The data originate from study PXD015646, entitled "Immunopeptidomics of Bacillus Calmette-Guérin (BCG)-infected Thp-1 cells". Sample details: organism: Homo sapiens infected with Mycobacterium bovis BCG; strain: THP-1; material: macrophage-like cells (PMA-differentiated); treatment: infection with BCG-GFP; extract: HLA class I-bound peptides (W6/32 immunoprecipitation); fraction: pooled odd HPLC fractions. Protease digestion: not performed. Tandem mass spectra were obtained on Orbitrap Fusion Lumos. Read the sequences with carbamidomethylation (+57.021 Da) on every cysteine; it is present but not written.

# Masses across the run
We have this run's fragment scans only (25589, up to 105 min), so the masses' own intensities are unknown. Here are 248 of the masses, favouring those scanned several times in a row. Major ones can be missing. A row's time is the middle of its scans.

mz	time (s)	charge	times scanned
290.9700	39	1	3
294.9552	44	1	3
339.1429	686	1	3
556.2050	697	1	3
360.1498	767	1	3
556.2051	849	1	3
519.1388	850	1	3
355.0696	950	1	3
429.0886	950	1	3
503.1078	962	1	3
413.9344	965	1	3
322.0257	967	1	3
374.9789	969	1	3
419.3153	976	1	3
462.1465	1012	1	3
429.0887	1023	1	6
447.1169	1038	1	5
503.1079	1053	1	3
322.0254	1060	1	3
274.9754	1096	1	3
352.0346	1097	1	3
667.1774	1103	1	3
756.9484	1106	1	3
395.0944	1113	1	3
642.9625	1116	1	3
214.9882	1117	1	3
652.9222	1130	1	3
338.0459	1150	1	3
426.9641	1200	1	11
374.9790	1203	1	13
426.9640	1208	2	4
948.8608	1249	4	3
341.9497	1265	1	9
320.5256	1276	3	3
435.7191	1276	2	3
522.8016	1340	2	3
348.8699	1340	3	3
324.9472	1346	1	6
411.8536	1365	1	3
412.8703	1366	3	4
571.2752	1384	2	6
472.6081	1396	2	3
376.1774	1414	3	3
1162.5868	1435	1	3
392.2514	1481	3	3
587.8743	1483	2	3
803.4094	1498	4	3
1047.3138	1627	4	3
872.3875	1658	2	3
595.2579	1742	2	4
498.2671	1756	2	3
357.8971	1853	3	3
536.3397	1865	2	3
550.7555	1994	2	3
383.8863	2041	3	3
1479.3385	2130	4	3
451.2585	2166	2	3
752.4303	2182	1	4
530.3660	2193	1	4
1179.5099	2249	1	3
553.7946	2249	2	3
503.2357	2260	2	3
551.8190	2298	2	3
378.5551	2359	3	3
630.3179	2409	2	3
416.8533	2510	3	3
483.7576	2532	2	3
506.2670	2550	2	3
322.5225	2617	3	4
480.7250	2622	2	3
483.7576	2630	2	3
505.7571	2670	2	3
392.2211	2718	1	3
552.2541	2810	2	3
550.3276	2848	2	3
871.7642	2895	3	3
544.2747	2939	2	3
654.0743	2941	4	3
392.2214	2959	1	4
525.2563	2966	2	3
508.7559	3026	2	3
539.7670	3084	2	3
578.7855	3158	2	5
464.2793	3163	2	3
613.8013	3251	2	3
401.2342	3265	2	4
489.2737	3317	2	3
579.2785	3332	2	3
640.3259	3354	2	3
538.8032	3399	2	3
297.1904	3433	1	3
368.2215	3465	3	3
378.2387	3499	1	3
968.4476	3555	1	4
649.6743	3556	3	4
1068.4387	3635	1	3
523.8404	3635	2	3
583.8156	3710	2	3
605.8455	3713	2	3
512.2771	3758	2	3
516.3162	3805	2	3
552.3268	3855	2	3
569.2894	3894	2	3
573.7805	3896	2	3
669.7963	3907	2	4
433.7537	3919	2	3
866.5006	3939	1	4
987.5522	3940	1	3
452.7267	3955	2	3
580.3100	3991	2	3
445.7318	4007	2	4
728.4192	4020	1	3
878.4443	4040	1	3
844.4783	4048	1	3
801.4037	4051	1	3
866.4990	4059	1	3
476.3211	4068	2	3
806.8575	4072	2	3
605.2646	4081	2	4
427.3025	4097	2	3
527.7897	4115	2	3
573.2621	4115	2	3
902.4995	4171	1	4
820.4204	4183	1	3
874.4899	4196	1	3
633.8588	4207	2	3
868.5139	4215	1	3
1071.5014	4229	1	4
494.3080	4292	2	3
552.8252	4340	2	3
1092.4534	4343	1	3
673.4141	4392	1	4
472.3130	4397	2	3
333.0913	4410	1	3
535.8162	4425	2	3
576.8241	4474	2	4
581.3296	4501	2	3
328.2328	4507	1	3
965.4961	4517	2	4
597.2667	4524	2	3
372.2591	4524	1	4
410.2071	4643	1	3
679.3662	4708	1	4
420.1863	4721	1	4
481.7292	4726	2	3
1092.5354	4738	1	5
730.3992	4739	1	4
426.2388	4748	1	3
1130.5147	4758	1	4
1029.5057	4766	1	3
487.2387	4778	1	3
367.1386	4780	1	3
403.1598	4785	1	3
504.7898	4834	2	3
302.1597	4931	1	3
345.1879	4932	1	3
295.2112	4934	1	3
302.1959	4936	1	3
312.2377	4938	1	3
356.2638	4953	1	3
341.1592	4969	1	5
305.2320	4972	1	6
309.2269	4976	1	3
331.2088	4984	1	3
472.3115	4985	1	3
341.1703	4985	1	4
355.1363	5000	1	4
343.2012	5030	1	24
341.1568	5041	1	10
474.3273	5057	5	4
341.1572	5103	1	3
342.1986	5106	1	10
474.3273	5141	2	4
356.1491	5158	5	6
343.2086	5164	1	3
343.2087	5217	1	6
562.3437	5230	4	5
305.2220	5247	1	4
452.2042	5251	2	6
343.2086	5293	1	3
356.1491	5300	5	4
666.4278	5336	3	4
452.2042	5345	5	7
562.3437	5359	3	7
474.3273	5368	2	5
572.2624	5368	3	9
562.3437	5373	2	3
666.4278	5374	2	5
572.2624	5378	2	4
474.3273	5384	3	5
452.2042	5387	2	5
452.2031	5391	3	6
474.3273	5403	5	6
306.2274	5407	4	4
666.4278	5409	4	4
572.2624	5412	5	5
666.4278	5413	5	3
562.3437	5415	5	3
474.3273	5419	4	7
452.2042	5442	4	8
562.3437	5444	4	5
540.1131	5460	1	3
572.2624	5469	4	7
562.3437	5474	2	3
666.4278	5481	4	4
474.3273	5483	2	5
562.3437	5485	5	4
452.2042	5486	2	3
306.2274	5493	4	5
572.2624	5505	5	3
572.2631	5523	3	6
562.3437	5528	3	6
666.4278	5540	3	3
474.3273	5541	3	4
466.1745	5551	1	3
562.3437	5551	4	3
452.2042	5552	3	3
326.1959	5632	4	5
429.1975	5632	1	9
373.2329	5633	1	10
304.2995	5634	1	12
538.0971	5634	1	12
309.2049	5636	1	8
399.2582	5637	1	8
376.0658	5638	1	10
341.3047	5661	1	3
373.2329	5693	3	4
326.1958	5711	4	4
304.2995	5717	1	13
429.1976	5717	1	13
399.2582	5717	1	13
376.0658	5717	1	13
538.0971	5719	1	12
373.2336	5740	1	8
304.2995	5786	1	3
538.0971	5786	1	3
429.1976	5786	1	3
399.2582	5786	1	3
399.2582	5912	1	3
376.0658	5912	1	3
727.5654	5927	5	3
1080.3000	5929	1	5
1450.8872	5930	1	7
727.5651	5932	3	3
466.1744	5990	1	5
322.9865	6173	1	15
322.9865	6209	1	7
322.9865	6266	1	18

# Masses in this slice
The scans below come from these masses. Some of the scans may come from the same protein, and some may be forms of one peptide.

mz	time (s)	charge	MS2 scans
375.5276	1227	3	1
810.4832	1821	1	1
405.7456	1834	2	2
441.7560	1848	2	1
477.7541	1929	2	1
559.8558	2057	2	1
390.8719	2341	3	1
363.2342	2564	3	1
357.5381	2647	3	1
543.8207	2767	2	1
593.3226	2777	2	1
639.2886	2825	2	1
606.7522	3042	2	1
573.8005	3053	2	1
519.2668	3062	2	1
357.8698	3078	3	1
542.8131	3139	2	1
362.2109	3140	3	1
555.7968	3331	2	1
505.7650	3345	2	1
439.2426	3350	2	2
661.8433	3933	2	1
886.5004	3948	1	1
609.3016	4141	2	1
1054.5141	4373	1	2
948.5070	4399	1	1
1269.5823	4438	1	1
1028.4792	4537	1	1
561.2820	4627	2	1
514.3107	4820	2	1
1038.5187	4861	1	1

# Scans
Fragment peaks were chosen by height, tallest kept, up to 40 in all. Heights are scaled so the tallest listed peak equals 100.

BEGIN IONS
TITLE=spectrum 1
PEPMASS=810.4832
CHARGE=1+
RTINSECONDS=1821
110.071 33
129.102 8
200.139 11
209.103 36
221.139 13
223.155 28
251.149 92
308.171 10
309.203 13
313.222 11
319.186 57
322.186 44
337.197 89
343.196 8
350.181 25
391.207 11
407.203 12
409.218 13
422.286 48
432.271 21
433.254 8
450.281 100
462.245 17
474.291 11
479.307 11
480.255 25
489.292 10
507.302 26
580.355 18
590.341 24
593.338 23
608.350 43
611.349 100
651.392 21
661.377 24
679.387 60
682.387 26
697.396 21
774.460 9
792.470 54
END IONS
Hits:
1) KAHLGTAL (secure)
From: Small ribosomal subunit protein uS12 (RPS23, P62266, Homo sapiens)
Ions assigned: y(5) 474.291, y(6) 611.349, y(7) 682.387, b(2) 200.139, b(3) 337.197, b(4) 450.281, b(5) 507.302, b(6) 608.350, b(7) 679.387, y(4)-H2O 343.196, y(6)-H2O 593.338, b(4)-H2O 432.271, b(4)-NH3 433.254, b(5)-H2O 489.292, b(6)-H2O 590.341, b(7)-H2O 661.377, a(3) 309.203, a(4) 422.286, a(5) 479.307, a(6) 580.355, a(7) 651.392, prec-H2O 792.470, internal-AH 209.103, internal-HL-CO 223.155, internal-HL 251.149, internal-HLG 308.171, internal-AHL 322.186, internal-HLGT 409.218, immonium H 110.071

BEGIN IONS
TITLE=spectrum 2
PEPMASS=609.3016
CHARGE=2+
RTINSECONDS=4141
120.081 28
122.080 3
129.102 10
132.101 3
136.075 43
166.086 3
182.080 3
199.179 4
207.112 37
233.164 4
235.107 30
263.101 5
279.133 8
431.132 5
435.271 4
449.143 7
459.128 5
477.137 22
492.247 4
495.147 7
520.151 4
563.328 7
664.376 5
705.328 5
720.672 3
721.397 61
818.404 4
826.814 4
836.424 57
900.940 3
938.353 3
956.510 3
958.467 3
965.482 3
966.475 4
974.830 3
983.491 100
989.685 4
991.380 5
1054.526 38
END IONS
Hits: no peptide assigned

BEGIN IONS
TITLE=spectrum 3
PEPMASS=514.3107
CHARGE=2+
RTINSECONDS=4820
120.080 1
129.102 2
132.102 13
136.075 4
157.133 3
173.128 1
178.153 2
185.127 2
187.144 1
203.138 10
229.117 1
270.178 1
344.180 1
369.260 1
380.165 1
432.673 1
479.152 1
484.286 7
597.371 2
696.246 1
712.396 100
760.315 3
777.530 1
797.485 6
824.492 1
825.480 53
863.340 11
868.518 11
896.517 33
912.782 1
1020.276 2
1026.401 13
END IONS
Hits:
1) RLVDLDLAL (secure)
From: Kinetochore-associated protein 1 (KNTC1, P50748, Homo sapiens)
Ions assigned: y(1) 132.102, y(2) 203.138, b(3) 369.260, b(4) 484.286, b(5) 597.371, b(6) 712.396, b(7) 825.480, b(8) 896.517, y(2)-H2O 185.127, a(7) 797.485, a(8) 868.518, internal-DL 229.117

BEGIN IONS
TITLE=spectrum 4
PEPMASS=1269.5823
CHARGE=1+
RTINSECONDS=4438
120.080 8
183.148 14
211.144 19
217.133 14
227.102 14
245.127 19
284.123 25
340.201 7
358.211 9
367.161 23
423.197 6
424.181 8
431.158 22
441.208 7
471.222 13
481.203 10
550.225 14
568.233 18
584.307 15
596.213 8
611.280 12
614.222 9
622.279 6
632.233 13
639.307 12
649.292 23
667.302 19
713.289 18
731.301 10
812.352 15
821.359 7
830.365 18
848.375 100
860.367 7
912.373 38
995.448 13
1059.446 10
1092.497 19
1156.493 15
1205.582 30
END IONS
Hits:
1) IPFPEGM[+15.9949]GGSVY (probable)
From: Protein Hikeshi (HIKESHI, Q53FT3, Homo sapiens)
Ions assigned: y(9) 912.373, y(10) 1059.446, y(11) 1156.493, b(2) 211.144, b(3) 358.211, b(5) 584.307, y(7)-CH4SO 622.279, y(9)-CH4SO 848.375, y(10)-CH4SO 995.448, y(11)-CH4SO 1092.497, a(2) 183.148, prec-CH4SO 1205.582, immonium F 120.080

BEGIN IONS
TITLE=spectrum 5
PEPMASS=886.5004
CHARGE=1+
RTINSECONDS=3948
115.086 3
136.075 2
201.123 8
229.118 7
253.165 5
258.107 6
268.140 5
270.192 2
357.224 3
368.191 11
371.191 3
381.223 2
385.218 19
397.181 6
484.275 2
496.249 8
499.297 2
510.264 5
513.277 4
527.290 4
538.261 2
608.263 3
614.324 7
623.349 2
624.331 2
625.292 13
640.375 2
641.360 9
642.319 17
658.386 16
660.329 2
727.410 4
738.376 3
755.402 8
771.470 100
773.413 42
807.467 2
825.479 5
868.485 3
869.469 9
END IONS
Hits:
1) DLRQELL (favoured)
2) LDRQELL (outside chance)
Ions assigned, taking the likeliest candidate: y(5) 658.386, y(6) 771.470, b(2) 229.118, b(3) 385.218, b(4) 513.277, b(5) 642.319, b(6) 755.402, y(4)-H2O 484.275, y(5)-H2O 640.375, y(5)-NH3 641.360, b(4)-NH3 496.249, b(5)-NH3 625.292, b(6)-NH3 738.376, a(2) 201.123, a(3) 357.224, a(5) 614.324, a(6) 727.410, prec-H2O 868.485, prec-NH3 869.469, internal-QE 258.107, internal-LR 270.192, internal-QEL 371.191, internal-LRQE 527.290

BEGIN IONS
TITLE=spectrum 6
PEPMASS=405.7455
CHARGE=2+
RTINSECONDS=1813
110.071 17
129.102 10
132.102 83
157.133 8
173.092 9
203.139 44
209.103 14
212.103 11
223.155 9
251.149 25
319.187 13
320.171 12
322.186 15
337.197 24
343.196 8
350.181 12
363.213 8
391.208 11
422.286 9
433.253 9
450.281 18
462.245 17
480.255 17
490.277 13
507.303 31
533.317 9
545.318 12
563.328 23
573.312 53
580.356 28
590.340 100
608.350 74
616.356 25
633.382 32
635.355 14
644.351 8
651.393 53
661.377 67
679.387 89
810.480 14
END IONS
Same neutral mass as scan 1, in a different charge state and at about the same time. Recurring here: that scan's b(3), b(4), b(5), b(6) and b(7).
Hits:
1) KAHLGTAL (secure)
From: Small ribosomal subunit protein uS12 (RPS23, P62266, Homo sapiens)
Ions assigned: y(1) 132.102, y(2) 203.139, b(3) 337.197, b(4) 450.281, b(5) 507.303, b(6) 608.350, b(7) 679.387, y(4)-H2O 343.196, b(3)-H2O 319.187, b(3)-NH3 320.171, b(4)-NH3 433.253, b(5)-NH3 490.277, b(6)-H2O 590.340, b(7)-H2O 661.377, a(4) 422.286, a(6) 580.356, a(7) 651.393, prec 810.480, internal-TA 173.092, internal-AH 209.103, internal-HL-CO 223.155, internal-HL 251.149, internal-AHL 322.186, immonium H 110.071

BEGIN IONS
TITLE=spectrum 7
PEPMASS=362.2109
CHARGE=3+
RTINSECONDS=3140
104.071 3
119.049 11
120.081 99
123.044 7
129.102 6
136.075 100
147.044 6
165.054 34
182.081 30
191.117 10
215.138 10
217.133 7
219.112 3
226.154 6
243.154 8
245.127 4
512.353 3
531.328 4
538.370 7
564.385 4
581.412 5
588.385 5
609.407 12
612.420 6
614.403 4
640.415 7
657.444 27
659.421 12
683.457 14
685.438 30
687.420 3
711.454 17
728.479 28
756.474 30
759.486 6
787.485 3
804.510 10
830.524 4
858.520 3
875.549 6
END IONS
Hits:
1) FPKKLAFAY (secure)
From: Vesicle-trafficking protein SEC22b (SEC22B, O75396, Homo sapiens)
Ions assigned: y(1) 182.081, b(2) 245.127, b(5) 614.403, b(6) 685.438, a(2) 217.133, a(6) 657.444, internal-AF-CO 191.117, internal-AF 219.112, internal-PK 226.154, internal-PKKLA 538.370, immonium F 120.081, immonium Y 136.075

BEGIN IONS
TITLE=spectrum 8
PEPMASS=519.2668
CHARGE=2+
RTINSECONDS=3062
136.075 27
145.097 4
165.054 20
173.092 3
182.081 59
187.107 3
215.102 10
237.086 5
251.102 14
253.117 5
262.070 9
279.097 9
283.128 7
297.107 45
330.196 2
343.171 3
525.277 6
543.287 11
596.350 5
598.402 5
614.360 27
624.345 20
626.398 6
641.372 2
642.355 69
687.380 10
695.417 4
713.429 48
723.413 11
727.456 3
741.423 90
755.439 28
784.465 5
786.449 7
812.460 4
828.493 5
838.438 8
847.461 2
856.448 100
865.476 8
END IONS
Hits:
1) EGRISVVDY (secure)
From: Protein phosphatase 1 regulatory subunit 15B (PPP1R15B, Q5SWA1, Homo sapiens)
Ions assigned: y(1) 182.081, y(2) 297.107, b(3) 343.171, b(5) 543.287, b(6) 642.355, b(7) 741.423, b(8) 856.448, y(2)-H2O 279.097, b(5)-H2O 525.277, b(6)-H2O 624.345, b(7)-H2O 723.413, b(8)-H2O 838.438, a(6) 614.360, a(7) 713.429, internal-SV 187.107, internal-VD 215.102, immonium Y 136.075

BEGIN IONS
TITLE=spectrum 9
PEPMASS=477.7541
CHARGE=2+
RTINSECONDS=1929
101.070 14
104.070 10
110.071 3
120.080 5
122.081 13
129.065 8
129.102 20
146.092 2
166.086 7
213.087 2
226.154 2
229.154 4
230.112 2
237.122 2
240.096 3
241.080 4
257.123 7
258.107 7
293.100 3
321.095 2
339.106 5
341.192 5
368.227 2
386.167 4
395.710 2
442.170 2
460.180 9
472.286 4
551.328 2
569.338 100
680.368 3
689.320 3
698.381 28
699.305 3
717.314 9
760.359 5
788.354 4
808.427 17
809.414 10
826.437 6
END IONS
Hits:
1) GAQEPSRPL (secure)
From: Tumor necrosis factor alpha-induced protein 2 (TNFAIP2, Q03169, Homo sapiens)
Ions assigned: y(2) 229.154, y(4) 472.286, y(5) 569.338, y(6) 698.381, y(7) 826.437, b(2) 129.065, b(3) 257.123, b(4) 386.167, y(3)-NH3 368.227, y(5)-H2O 551.328, y(6)-H2O 680.368, y(7)-H2O 808.427, y(7)-NH3 809.414, b(3)-NH3 240.096, a(2) 101.070, internal-QE-CO 230.112, internal-QE 258.107, internal-PSR 341.192

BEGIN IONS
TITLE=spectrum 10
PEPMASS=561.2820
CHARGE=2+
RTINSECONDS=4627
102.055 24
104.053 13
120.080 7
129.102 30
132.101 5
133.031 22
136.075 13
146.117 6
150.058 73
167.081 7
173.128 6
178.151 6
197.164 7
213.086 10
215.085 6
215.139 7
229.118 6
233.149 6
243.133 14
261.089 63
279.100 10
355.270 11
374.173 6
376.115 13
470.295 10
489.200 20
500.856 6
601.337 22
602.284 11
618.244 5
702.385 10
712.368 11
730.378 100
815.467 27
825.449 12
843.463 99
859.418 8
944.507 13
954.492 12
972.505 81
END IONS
Hits:
1) KLLDMELEM (secure)
From: Fumarylacetoacetase (FAH, P16930, Homo sapiens)
Ions assigned: y(1) 150.058, y(2) 279.100, b(3) 355.270, b(4) 470.295, b(5) 601.337, b(6) 730.378, b(7) 843.463, b(8) 972.505, y(2)-H2O 261.089, y(3)-H2O 374.173, b(6)-H2O 712.368, b(7)-H2O 825.449, b(8)-H2O 954.492, a(6) 702.385, a(7) 815.467, a(8) 944.507, internal-EL-CO 215.139, internal-LD 229.118, internal-EL 243.133, internal-DME 376.115, internal-LDME 489.200, immonium E 102.055, immonium M 104.053

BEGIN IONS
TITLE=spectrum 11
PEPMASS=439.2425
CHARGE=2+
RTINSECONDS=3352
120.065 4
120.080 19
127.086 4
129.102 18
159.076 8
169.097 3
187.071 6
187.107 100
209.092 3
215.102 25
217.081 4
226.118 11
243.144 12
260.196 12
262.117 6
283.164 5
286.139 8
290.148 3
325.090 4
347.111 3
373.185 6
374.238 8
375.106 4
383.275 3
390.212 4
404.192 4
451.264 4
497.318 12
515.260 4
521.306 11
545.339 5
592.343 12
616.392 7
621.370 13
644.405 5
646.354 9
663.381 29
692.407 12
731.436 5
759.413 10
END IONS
Hits:
1) DVAAFNKI (probable)
From: Elongation factor 1-beta (EEF1B2, P24534, Homo sapiens)
Ions assigned: y(2) 260.196, y(3) 374.238, y(4) 521.306, y(5) 592.343, y(6) 663.381, b(2) 215.102, b(3) 286.139, y(6)-NH3 646.354, a(2) 187.107, internal-NK 243.144, internal-FN 262.117, internal-AAF 290.148, internal-FNK 390.212, internal-AAFN 404.192, immonium F 120.080

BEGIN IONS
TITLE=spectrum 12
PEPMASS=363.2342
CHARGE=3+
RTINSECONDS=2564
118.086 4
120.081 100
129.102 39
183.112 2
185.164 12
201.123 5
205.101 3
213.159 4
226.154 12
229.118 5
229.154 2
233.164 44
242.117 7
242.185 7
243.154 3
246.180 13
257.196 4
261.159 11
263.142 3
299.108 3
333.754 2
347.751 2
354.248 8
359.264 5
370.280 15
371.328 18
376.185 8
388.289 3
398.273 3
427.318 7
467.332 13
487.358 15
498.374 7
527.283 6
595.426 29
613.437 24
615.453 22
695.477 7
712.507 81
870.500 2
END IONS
Hits:
1) FIDPKKIKV (secure)
From: ATP-dependent RNA helicase DDX19A (DDX19A, Q9NUU7, Homo sapiens) (or a close relative)
Ions assigned: y(1) 118.086, y(2) 246.180, y(3) 359.264, y(4) 487.358, y(5) 615.453, y(6) 712.507, b(2) 261.159, b(3) 376.185, y(2)-NH3 229.154, y(6)-NH3 695.477, a(2) 233.164, internal-ID-CO 201.123, internal-PK 226.154, internal-ID 229.118, internal-KI 242.185, internal-KK 257.196, internal-PKK 354.248, internal-KKI 370.280, internal-PKKI 467.332, internal-KKIK 498.374, internal-PKKIK 595.426, immonium F 120.081

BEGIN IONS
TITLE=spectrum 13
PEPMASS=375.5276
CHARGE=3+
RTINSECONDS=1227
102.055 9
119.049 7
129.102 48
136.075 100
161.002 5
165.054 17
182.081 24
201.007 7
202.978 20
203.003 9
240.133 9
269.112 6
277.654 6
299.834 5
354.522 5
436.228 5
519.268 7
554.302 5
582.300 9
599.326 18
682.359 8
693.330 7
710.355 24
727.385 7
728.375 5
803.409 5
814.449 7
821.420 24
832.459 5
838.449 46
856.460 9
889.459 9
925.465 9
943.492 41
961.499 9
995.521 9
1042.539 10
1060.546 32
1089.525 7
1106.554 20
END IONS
Hits:
1) EGKREQKSY (secure)
From: Phosphatidylinositol 3-kinase catalytic subunit type 3 (PIK3C3, Q8NEB9, Homo sapiens)
Ions assigned: y(1) 182.081, y(2) 269.112, y(8) 995.521, b(7) 856.460, b(8) 943.492, b(5)-H2O 582.300, b(6)-H2O 710.355, b(7)-H2O 838.449, a(1) 102.055, immonium Y 136.075

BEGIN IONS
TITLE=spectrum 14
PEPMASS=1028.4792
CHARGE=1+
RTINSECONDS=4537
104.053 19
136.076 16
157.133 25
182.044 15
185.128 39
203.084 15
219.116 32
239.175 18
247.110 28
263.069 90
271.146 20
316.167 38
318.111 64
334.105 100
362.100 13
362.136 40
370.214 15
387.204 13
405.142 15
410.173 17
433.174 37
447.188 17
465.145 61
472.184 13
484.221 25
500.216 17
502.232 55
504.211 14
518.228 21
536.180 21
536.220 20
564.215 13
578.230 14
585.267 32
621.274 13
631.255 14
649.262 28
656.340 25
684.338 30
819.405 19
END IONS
Hits:
1) ALMADM[+15.9949]VYV (secure)
From: U5 small nuclear ribonucleoprotein 200 kDa helicase (SNRNP200, O75643, Homo sapiens)
Ions assigned: b(2) 185.128, b(3) 316.167, b(4) 387.204, b(5) 502.232, b(6) 649.262, b(5)-H2O 484.221, b(6)-CH4SO 585.267, b(6)-H2O 631.255, b(7)-CH4SO 684.338, a(2) 157.133, a(6) 621.274, internal-MAD 318.111, internal-ADM[+15.9949] 334.105, internal-DM[+15.9949]V 362.136, internal-M[+15.9949]VY 410.173, internal-ADM[+15.9949]V 433.174, internal-MADM[+15.9949] 465.145, immonium M 104.053, immonium Y 136.076

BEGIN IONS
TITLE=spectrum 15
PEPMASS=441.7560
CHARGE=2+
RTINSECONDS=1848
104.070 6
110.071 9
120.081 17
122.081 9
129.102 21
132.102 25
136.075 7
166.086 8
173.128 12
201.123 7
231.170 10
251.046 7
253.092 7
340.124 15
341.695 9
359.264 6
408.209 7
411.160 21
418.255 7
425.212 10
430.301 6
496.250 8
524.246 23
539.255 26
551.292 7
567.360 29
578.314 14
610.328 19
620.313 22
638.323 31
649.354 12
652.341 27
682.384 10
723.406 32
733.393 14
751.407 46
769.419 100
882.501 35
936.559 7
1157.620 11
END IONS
Hits:
1) ISDHAKVL (secure)
From: Eukaryotic translation initiation factor 5 (EIF5, P55010, Homo sapiens)
Ions assigned: y(1) 132.102, y(2) 231.170, y(3) 359.264, y(4) 430.301, y(5) 567.360, y(6) 682.384, y(6)^2 341.695, y(7) 769.419, b(2) 201.123, b(5) 524.246, b(6) 652.341, b(7) 751.407, b(7)-H2O 733.393, a(2) 173.128, a(5) 496.250, prec 882.501, internal-DH 253.092, internal-SDH 340.124, internal-SDHA 411.160, immonium H 110.071

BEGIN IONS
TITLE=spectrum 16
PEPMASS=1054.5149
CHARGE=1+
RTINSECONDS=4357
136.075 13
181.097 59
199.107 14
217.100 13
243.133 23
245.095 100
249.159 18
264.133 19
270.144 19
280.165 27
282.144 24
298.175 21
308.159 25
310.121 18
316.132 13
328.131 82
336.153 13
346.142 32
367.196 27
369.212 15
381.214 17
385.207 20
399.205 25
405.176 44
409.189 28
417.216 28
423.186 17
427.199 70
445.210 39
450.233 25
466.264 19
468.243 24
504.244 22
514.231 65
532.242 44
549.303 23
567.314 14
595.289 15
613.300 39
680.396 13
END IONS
Hits:
1) M[+15.9949]PTVSVLEY (secure)
From: Protein PAT1 homolog 1 (PATL1, Q86TB9, Homo sapiens)
Ions assigned: b(2) 245.095, b(3) 346.142, b(4) 445.210, b(5) 532.242, b(2)-CH4SO 181.097, b(3)-CH4SO 282.144, b(4)-CH4SO 381.214, b(4)-H2O 427.199, b(5)-CH4SO 468.243, b(5)-H2O 514.231, b(6)-CH4SO 567.314, b(6)-H2O 613.300, b(7)-CH4SO 680.396, a(2) 217.100, a(4) 417.216, internal-PTV-H2O 280.165, internal-PTV 298.175, internal-PTVS 385.207, immonium Y 136.075

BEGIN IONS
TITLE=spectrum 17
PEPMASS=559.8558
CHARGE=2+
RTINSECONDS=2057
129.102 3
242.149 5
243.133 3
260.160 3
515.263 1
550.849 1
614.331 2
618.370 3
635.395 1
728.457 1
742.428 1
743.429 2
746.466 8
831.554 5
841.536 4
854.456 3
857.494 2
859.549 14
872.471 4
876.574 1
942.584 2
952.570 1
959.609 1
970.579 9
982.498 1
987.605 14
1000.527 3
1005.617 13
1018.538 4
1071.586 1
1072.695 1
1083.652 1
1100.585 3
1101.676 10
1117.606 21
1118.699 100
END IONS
Hits:
1) RLYGKKIQL (secure)
From: Apoptosis-stimulating of p53 protein 1 (PPP1R13B, Q96KQ4, Homo sapiens)
Ions assigned: y(2) 260.160, b(5) 618.370, b(6) 746.466, b(7) 859.549, b(8) 987.605, y(2)-H2O 242.149, y(2)-NH3 243.133, b(6)-H2O 728.457, b(7)-H2O 841.536, b(8)-NH3 970.579, a(7) 831.554, a(8) 959.609, prec-H2O^2 550.849, prec 1118.699

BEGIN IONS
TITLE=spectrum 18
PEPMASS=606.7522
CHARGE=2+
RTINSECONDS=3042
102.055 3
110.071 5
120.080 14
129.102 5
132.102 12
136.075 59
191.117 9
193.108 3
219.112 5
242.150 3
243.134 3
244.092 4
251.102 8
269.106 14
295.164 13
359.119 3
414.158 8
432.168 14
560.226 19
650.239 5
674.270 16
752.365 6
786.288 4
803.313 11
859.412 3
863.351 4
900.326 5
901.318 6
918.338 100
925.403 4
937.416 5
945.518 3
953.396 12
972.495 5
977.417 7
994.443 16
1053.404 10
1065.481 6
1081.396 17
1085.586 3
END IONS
Hits:
1) HMYQNEDYL (secure)
From: Membrane-spanning 4-domains subfamily A member 7 (MS4A7, Q9GZW8, Homo sapiens)
Ions assigned: y(1) 132.102, y(2) 295.164, b(2) 269.106, b(3) 432.168, b(4) 560.226, b(5) 674.270, b(6) 803.313, b(7) 918.338, b(8) 1081.396, b(3)-H2O 414.158, b(6)-NH3 786.288, b(7)-H2O 900.326, b(7)-NH3 901.318, a(8) 1053.404, internal-NE 244.092, internal-NED 359.119, immonium E 102.055, immonium H 110.071, immonium Y 136.075
Likely interfering peptide: KLLDSSTVTHL (2+), giving y(8) 859.412, b(9) 945.518, y(9) 972.495, y(10) 1085.586

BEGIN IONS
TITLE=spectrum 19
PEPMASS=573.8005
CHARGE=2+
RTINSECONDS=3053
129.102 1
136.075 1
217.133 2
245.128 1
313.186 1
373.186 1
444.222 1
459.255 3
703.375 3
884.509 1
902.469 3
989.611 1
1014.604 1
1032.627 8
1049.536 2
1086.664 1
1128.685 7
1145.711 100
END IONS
Hits:
1) PFGAAPFPSKQ (probable)
From: Putative BMP-2-inducible kinase-like protein (BMP2KL, Q5H9B9, Homo sapiens) (or a close relative)
Ions assigned: y(4) 459.255, y(6) 703.375, y(9) 902.469, y(10) 1049.536, b(2) 245.128, b(4) 373.186, b(5) 444.222, a(2) 217.133

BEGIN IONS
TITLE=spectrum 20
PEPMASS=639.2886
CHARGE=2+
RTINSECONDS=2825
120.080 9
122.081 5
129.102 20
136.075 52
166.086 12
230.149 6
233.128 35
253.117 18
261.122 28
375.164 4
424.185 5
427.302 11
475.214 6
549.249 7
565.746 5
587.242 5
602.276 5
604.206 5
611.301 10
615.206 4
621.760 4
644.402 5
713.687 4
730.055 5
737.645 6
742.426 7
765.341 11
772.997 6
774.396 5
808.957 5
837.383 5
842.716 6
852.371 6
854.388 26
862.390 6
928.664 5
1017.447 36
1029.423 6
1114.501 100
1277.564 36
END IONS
Hits:
1) YPYNETKESF (secure)
From: Zinc finger protein 189 (ZNF189, O75820, Homo sapiens)
Ions assigned: y(1) 166.086, y(2) 253.117, y(5) 611.301, y(7) 854.388, y(8) 1017.447, y(9) 1114.501, b(2) 261.122, b(3) 424.185, a(2) 233.128, prec 1277.564, internal-TK 230.149, internal-PYN 375.164, immonium F 120.080, immonium Y 136.075

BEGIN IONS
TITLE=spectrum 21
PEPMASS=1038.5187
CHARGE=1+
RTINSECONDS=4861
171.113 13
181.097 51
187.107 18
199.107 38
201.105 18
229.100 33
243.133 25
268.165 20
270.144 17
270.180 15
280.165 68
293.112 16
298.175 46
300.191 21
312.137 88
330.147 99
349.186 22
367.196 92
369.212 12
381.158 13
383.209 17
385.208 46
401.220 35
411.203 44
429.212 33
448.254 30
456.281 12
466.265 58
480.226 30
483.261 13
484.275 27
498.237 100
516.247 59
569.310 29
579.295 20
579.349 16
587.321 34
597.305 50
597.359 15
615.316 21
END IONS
Compared with scan 16, this peptide measures about 16.00 Da lighter. Shifted by that mass: scan 16's b(2) to 229.100, b(3) to 330.147, b(4) to 429.212, b(5) to 516.247.
Hits:
1) MPTVSVLEY (secure)
From: Protein PAT1 homolog 1 (PATL1, Q86TB9, Homo sapiens)
Ions assigned: b(2) 229.100, b(3) 330.147, b(4) 429.212, b(5) 516.247, b(6) 615.316, y(2)-H2O 293.112, b(4)-H2O 411.203, b(5)-H2O 498.237, b(6)-H2O 597.305, a(2) 201.105, a(4) 401.220, a(6) 587.321, internal-PTV-H2O 280.165, internal-PTV 298.175, internal-SVL 300.191, internal-PTVS 385.208, internal-PTVSV 484.275, internal-PTVSVL 597.359

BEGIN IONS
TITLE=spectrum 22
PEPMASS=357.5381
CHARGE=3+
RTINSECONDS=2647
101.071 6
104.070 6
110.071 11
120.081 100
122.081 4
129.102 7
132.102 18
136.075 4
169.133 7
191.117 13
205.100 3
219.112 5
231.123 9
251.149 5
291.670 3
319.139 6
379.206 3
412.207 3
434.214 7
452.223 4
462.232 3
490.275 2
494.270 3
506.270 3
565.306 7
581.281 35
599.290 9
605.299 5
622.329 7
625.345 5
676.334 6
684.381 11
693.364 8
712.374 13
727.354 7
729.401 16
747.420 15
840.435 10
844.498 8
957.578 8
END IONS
Hits:
1) FADKHIQVL (secure)
From: U5 small nuclear ribonucleoprotein 200 kDa helicase (SNRNP200, O75643, Homo sapiens)
Ions assigned: y(1) 132.102, b(2) 219.112, b(4) 462.232, b(5) 599.290, b(6) 712.374, b(7) 840.435, b(5)-H2O 581.281, b(7)-NH3^2 412.207, a(2) 191.117, a(6) 684.381, internal-HI 251.149, internal-HIQ 379.206, internal-ADKH 452.223, internal-DKHI 494.270, immonium Q 101.071, immonium H 110.071, immonium F 120.081

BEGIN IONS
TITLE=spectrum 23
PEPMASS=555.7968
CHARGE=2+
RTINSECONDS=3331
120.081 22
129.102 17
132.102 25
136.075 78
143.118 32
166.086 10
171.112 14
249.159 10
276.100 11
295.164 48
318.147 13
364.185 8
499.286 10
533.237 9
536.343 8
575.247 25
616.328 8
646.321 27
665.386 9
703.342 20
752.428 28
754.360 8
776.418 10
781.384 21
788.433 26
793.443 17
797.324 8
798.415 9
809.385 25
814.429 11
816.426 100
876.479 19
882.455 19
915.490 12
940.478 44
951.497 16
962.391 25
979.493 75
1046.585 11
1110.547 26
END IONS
Hits:
1) GLM[+15.9949]QEKIYI (secure)
From: DNA (cytosine-5)-methyltransferase 1 (DNMT1, P26358, Homo sapiens)
Ions assigned: y(1) 132.102, y(2) 295.164, y(4) 536.343, y(5) 665.386, y(6) 793.443, y(7) 940.478, b(2) 171.112, b(3) 318.147, b(5) 575.247, b(6) 703.342, b(7) 816.426, b(8) 979.493, y(6)-NH3 776.418, y(7)-CH4SO 876.479, b(7)-CH4SO 752.428, b(7)-H2O 798.415, b(8)-CH4SO 915.490, a(2) 143.118, a(7) 788.433, a(8) 951.497, internal-M[+15.9949]Q 276.100, internal-QEKI 499.286, internal-M[+15.9949]QEK 533.237, immonium Y 136.075
Likely interfering peptide: MPKMKMPTF (2+), giving y(1) 166.086, y(3) 364.185, b(5) 616.328, y(6) 754.360, y(7) 882.455

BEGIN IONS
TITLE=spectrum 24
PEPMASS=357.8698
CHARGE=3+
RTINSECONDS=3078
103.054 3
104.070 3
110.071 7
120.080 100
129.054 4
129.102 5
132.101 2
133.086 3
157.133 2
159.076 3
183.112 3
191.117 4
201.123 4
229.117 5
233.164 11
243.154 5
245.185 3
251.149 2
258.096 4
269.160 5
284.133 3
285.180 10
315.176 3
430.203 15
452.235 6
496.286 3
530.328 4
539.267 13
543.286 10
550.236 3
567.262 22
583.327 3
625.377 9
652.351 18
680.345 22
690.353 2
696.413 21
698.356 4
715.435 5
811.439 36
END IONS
Hits:
1) FLDASRHIL (secure)
From: FGFR1 oncogene partner 2 (FGFR1OP2, Q9NVK5, Homo sapiens)
Ions assigned: y(1) 132.101, y(2) 245.185, y(5) 625.377, y(6) 696.413, y(7) 811.439, b(6) 690.353, a(2) 233.164, internal-AS 159.076, internal-LD-CO 201.123, internal-LD 229.117, internal-HI 251.149, internal-ASR 315.176, internal-DASR 430.203, internal-ASRH 452.235, immonium H 110.071, immonium F 120.080

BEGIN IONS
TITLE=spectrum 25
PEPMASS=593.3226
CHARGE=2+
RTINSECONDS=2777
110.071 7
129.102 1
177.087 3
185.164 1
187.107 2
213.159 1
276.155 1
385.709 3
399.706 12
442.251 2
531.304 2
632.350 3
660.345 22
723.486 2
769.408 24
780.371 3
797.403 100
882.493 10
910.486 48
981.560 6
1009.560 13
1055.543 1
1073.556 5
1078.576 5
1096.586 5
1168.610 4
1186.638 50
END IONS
Hits:
1) RLFNEHLVSA (secure)
From: KICSTOR complex protein SZT2 (SZT2, Q5T011, Homo sapiens)
Ions assigned: y(2) 177.087, y(3) 276.155, b(4) 531.304, b(5) 660.345, b(6) 797.403, b(7) 910.486, b(8) 1009.560, b(9) 1096.586, b(6)-NH3 780.371, b(9)-H2O 1078.576, a(5) 632.350, a(6) 769.408, a(7) 882.493, a(8) 981.560, internal-LV-CO 185.164, internal-VS 187.107, internal-LV 213.159, immonium H 110.071

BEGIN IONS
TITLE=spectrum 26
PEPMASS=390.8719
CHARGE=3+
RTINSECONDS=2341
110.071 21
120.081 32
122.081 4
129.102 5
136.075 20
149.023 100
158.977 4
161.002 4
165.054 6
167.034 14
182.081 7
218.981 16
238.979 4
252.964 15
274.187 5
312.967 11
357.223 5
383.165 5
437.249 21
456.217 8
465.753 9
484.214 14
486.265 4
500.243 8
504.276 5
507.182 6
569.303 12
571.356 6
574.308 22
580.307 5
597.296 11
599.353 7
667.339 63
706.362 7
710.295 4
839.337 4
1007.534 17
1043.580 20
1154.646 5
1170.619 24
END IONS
Hits:
1) [-17.0265]-QDRTLHVRY (secure)
From: GPI alpha-1,4-mannosyltransferase I, catalytic subunit (PIGM, Q9H3S5, Homo sapiens)
Ions assigned: y(1) 182.081, y(3) 437.249, y(4) 574.308, b(3) 383.165, b(4) 484.214, b(5) 597.296, b(8)-H2O^2 486.265, a(4) 456.217, a(5) 569.303, immonium H 110.071, immonium Y 136.075

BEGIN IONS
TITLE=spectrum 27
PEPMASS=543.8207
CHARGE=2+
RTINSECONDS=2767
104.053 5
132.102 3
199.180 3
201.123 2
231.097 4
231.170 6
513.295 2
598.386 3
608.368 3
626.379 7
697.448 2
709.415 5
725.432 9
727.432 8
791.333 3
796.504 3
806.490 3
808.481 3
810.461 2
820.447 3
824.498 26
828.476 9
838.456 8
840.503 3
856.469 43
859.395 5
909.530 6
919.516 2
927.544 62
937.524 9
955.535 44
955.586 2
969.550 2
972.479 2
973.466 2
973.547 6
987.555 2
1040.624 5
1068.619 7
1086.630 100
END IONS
Hits:
1) MPRKITEVL (secure)
From: GTP-binding protein 2 (GTPBP2, Q9BX10, Homo sapiens)
Ions assigned: y(1) 132.102, y(2) 231.170, y(8) 955.586, b(4) 513.295, b(5) 626.379, b(6) 727.432, b(7) 856.469, b(8) 955.535, b(5)-H2O 608.368, b(6)-H2O 709.415, b(7)-H2O 838.456, b(8)-H2O 937.524, a(5) 598.386, a(7) 828.476, a(8) 927.544, prec 1086.630, internal-PRKITE 725.432, immonium M 104.053

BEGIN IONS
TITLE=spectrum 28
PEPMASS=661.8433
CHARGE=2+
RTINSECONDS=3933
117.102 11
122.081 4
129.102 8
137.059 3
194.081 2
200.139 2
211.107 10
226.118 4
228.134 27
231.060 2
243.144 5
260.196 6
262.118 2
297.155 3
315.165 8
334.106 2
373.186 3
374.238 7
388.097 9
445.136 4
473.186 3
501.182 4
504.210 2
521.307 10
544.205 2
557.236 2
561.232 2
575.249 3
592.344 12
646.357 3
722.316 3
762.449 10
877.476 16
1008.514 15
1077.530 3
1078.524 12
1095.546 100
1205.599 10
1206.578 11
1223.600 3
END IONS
Against scan 11, this peptide measures about 445.20 Da heavier. The peaks in common include that scan's y(2), y(3), y(4) and y(5).
Hits:
1) VQSMDVAAFNKI (secure)
From: Elongation factor 1-beta (EEF1B2, P24534, Homo sapiens)
Ions assigned: y(2) 260.196, y(3) 374.238, y(4) 521.307, y(5) 592.344, y(7) 762.449, y(8) 877.476, y(9) 1008.514, y(10) 1095.546, y(11) 1223.600, b(2) 228.134, b(3) 315.165, b(5) 561.232, y(6)-NH3 646.357, y(10)-H2O 1077.530, y(10)-NH3 1078.524, y(11)-H2O 1205.599, y(11)-NH3 1206.578, b(2)-NH3 211.107, b(3)-H2O 297.155, b(5)-NH3 544.205, a(2) 200.139, internal-NK 243.144, internal-FN 262.118, internal-SMD 334.106

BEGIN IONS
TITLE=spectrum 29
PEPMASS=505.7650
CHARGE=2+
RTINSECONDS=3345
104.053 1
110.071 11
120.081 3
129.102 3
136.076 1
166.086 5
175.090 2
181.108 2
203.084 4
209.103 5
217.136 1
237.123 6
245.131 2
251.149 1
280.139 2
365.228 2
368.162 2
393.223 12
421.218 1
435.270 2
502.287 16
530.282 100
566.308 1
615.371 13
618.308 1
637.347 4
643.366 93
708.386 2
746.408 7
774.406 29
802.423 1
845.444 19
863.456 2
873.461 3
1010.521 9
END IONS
Hits:
1) HAALHLMAF (secure)
From: Lysosomal membrane ascorbate-dependent ferrireductase CYB561A3 (CYB561A3, Q8NBI2, Homo sapiens)
Ions assigned: y(1) 166.086, y(2) 237.123, y(3) 368.162, y(5) 618.308, y(7) 802.423, y(8) 873.461, b(2) 209.103, b(3) 280.139, b(4) 393.223, b(5) 530.282, b(6) 643.366, b(7) 774.406, b(8) 845.444, a(2) 181.108, a(4) 365.228, a(5) 502.287, a(6) 615.371, a(7) 746.408, prec 1010.521, internal-MA-CO 175.090, internal-MA 203.084, internal-LM-CO 217.136, internal-LM 245.131, internal-LH 251.149, internal-ALHL 435.270, immonium M 104.053, immonium H 110.071, immonium F 120.081

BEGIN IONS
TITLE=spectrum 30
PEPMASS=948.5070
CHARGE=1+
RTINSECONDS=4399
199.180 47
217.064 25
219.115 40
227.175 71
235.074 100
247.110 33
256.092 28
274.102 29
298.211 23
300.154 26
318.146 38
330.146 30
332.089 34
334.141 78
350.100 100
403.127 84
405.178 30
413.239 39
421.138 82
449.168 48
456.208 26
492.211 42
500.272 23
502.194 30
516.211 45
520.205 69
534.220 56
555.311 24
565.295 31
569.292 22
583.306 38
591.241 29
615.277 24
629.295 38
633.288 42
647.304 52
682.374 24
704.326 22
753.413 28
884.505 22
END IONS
Hits:
1) LLADSM[+15.9949]VAL (secure)
From: Membrane-spanning 4-domains subfamily A member 7 (MS4A7, Q9GZW8, Homo sapiens)
Ions assigned: b(2) 227.175, b(3) 298.211, b(4) 413.239, b(5) 500.272, b(6) 647.304, y(6)-H2O 633.288, y(7)-H2O 704.326, b(6)-CH4SO 583.306, b(6)-H2O 629.295, b(7)-CH4SO 682.374, b(8)-CH4SO 753.413, a(2) 199.180, prec-CH4SO 884.505, internal-ADS-H2O 256.092, internal-ADS 274.102, internal-LAD 300.154, internal-M[+15.9949]VA 318.146, internal-DSM[+15.9949]-H2O 332.089, internal-SM[+15.9949]V 334.141, internal-DSM[+15.9949] 350.100, internal-SM[+15.9949]VA 405.178, internal-ADSM[+15.9949] 421.138, internal-DSM[+15.9949]V 449.168

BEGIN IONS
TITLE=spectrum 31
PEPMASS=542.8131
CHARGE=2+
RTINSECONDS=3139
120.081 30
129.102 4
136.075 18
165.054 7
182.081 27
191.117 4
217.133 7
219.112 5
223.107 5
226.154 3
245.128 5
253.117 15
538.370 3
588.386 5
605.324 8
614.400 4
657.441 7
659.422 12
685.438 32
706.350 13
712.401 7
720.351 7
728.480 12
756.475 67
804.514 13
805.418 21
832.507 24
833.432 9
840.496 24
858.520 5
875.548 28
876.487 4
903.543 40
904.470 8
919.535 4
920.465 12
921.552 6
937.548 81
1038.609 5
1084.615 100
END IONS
Same neutral mass as scan 7, at another charge and at about the same time. Shared peaks include scan 7's b(2), b(5), b(6) and y(1).
Hits:
1) FPKKLAFAY (secure)
From: Vesicle-trafficking protein SEC22b (SEC22B, O75396, Homo sapiens)
Ions assigned: y(1) 182.081, y(2) 253.117, y(6) 712.401, y(7) 840.496, y(8) 937.548, b(2) 245.128, b(5) 614.400, b(6) 685.438, b(7) 832.507, b(8) 903.543, a(2) 217.133, a(6) 657.441, a(7) 804.514, a(8) 875.548, prec 1084.615, internal-AF-CO 191.117, internal-AF 219.112, internal-PK 226.154, internal-PKKLA 538.370, immonium F 120.081, immonium Y 136.075

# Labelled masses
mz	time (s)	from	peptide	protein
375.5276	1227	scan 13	EGKREQKSY	PIK3C3
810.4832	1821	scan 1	KAHLGTAL	RPS23
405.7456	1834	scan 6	KAHLGTAL	RPS23
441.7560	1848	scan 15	ISDHAKVL	EIF5
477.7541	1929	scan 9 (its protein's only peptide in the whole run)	GAQEPSRPL	TNFAIP2 (rests on one peptide)
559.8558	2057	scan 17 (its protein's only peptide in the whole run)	RLYGKKIQL	PPP1R13B (rests on one peptide)
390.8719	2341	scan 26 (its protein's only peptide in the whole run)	[-17.0265]-QDRTLHVRY	PIGM (rests on one peptide)
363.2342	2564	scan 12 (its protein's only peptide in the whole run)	FIDPKKIKV	DDX19A (or a close relative) (rests on one peptide)
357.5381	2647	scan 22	FADKHIQVL	SNRNP200
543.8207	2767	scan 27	MPRKITEVL	GTPBP2
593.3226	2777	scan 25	RLFNEHLVSA	SZT2
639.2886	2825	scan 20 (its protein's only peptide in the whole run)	YPYNETKESF	ZNF189 (rests on one peptide)
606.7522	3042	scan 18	HMYQNEDYL	MS4A7
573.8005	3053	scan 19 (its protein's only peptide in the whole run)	PFGAAPFPSKQ	BMP2KL (or a close relative) (rests on one peptide)
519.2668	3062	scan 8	EGRISVVDY	PPP1R15B
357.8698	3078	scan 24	FLDASRHIL	FGFR1OP2
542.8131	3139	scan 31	FPKKLAFAY	SEC22B
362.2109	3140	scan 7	FPKKLAFAY	SEC22B
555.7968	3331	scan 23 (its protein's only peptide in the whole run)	GLM[+15.9949]QEKIYI	DNMT1 (rests on one peptide)
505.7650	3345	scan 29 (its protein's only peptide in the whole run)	HAALHLMAF	CYB561A3 (rests on one peptide)
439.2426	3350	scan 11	DVAAFNKI	EEF1B2
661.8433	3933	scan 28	VQSMDVAAFNKI	EEF1B2
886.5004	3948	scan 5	DLRQELL (uncertain)	-
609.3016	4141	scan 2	no label	-
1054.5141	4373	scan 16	M[+15.9949]PTVSVLEY	PATL1
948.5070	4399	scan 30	LLADSM[+15.9949]VAL	MS4A7
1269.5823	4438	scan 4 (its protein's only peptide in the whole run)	IPFPEGM[+15.9949]GGSVY	HIKESHI (rests on one peptide)
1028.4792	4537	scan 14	ALMADM[+15.9949]VYV	SNRNP200
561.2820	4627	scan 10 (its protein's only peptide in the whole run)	KLLDMELEM	FAH (rests on one peptide)
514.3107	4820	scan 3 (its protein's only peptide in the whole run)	RLVDLDLAL	KNTC1 (rests on one peptide)
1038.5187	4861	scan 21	MPTVSVLEY	PATL1

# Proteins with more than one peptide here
- Scans 11 and 28: 2 peptides of Elongation factor 1-beta (EEF1B2, P24534, Homo sapiens). These scans cover residues 214-225 of its 225 residues.
- Scans 14 and 22: 2 peptides of U5 small nuclear ribonucleoprotein 200 kDa helicase (SNRNP200, O75643, Homo sapiens). These scans cover residues 801-809 and 1076-1084 of its 2136 residues.
- Scans 18 and 30: 2 peptides of Membrane-spanning 4-domains subfamily A member 7 (MS4A7, Q9GZW8, Homo sapiens). These scans cover residues 29-37 and 134-142 of its 240 residues.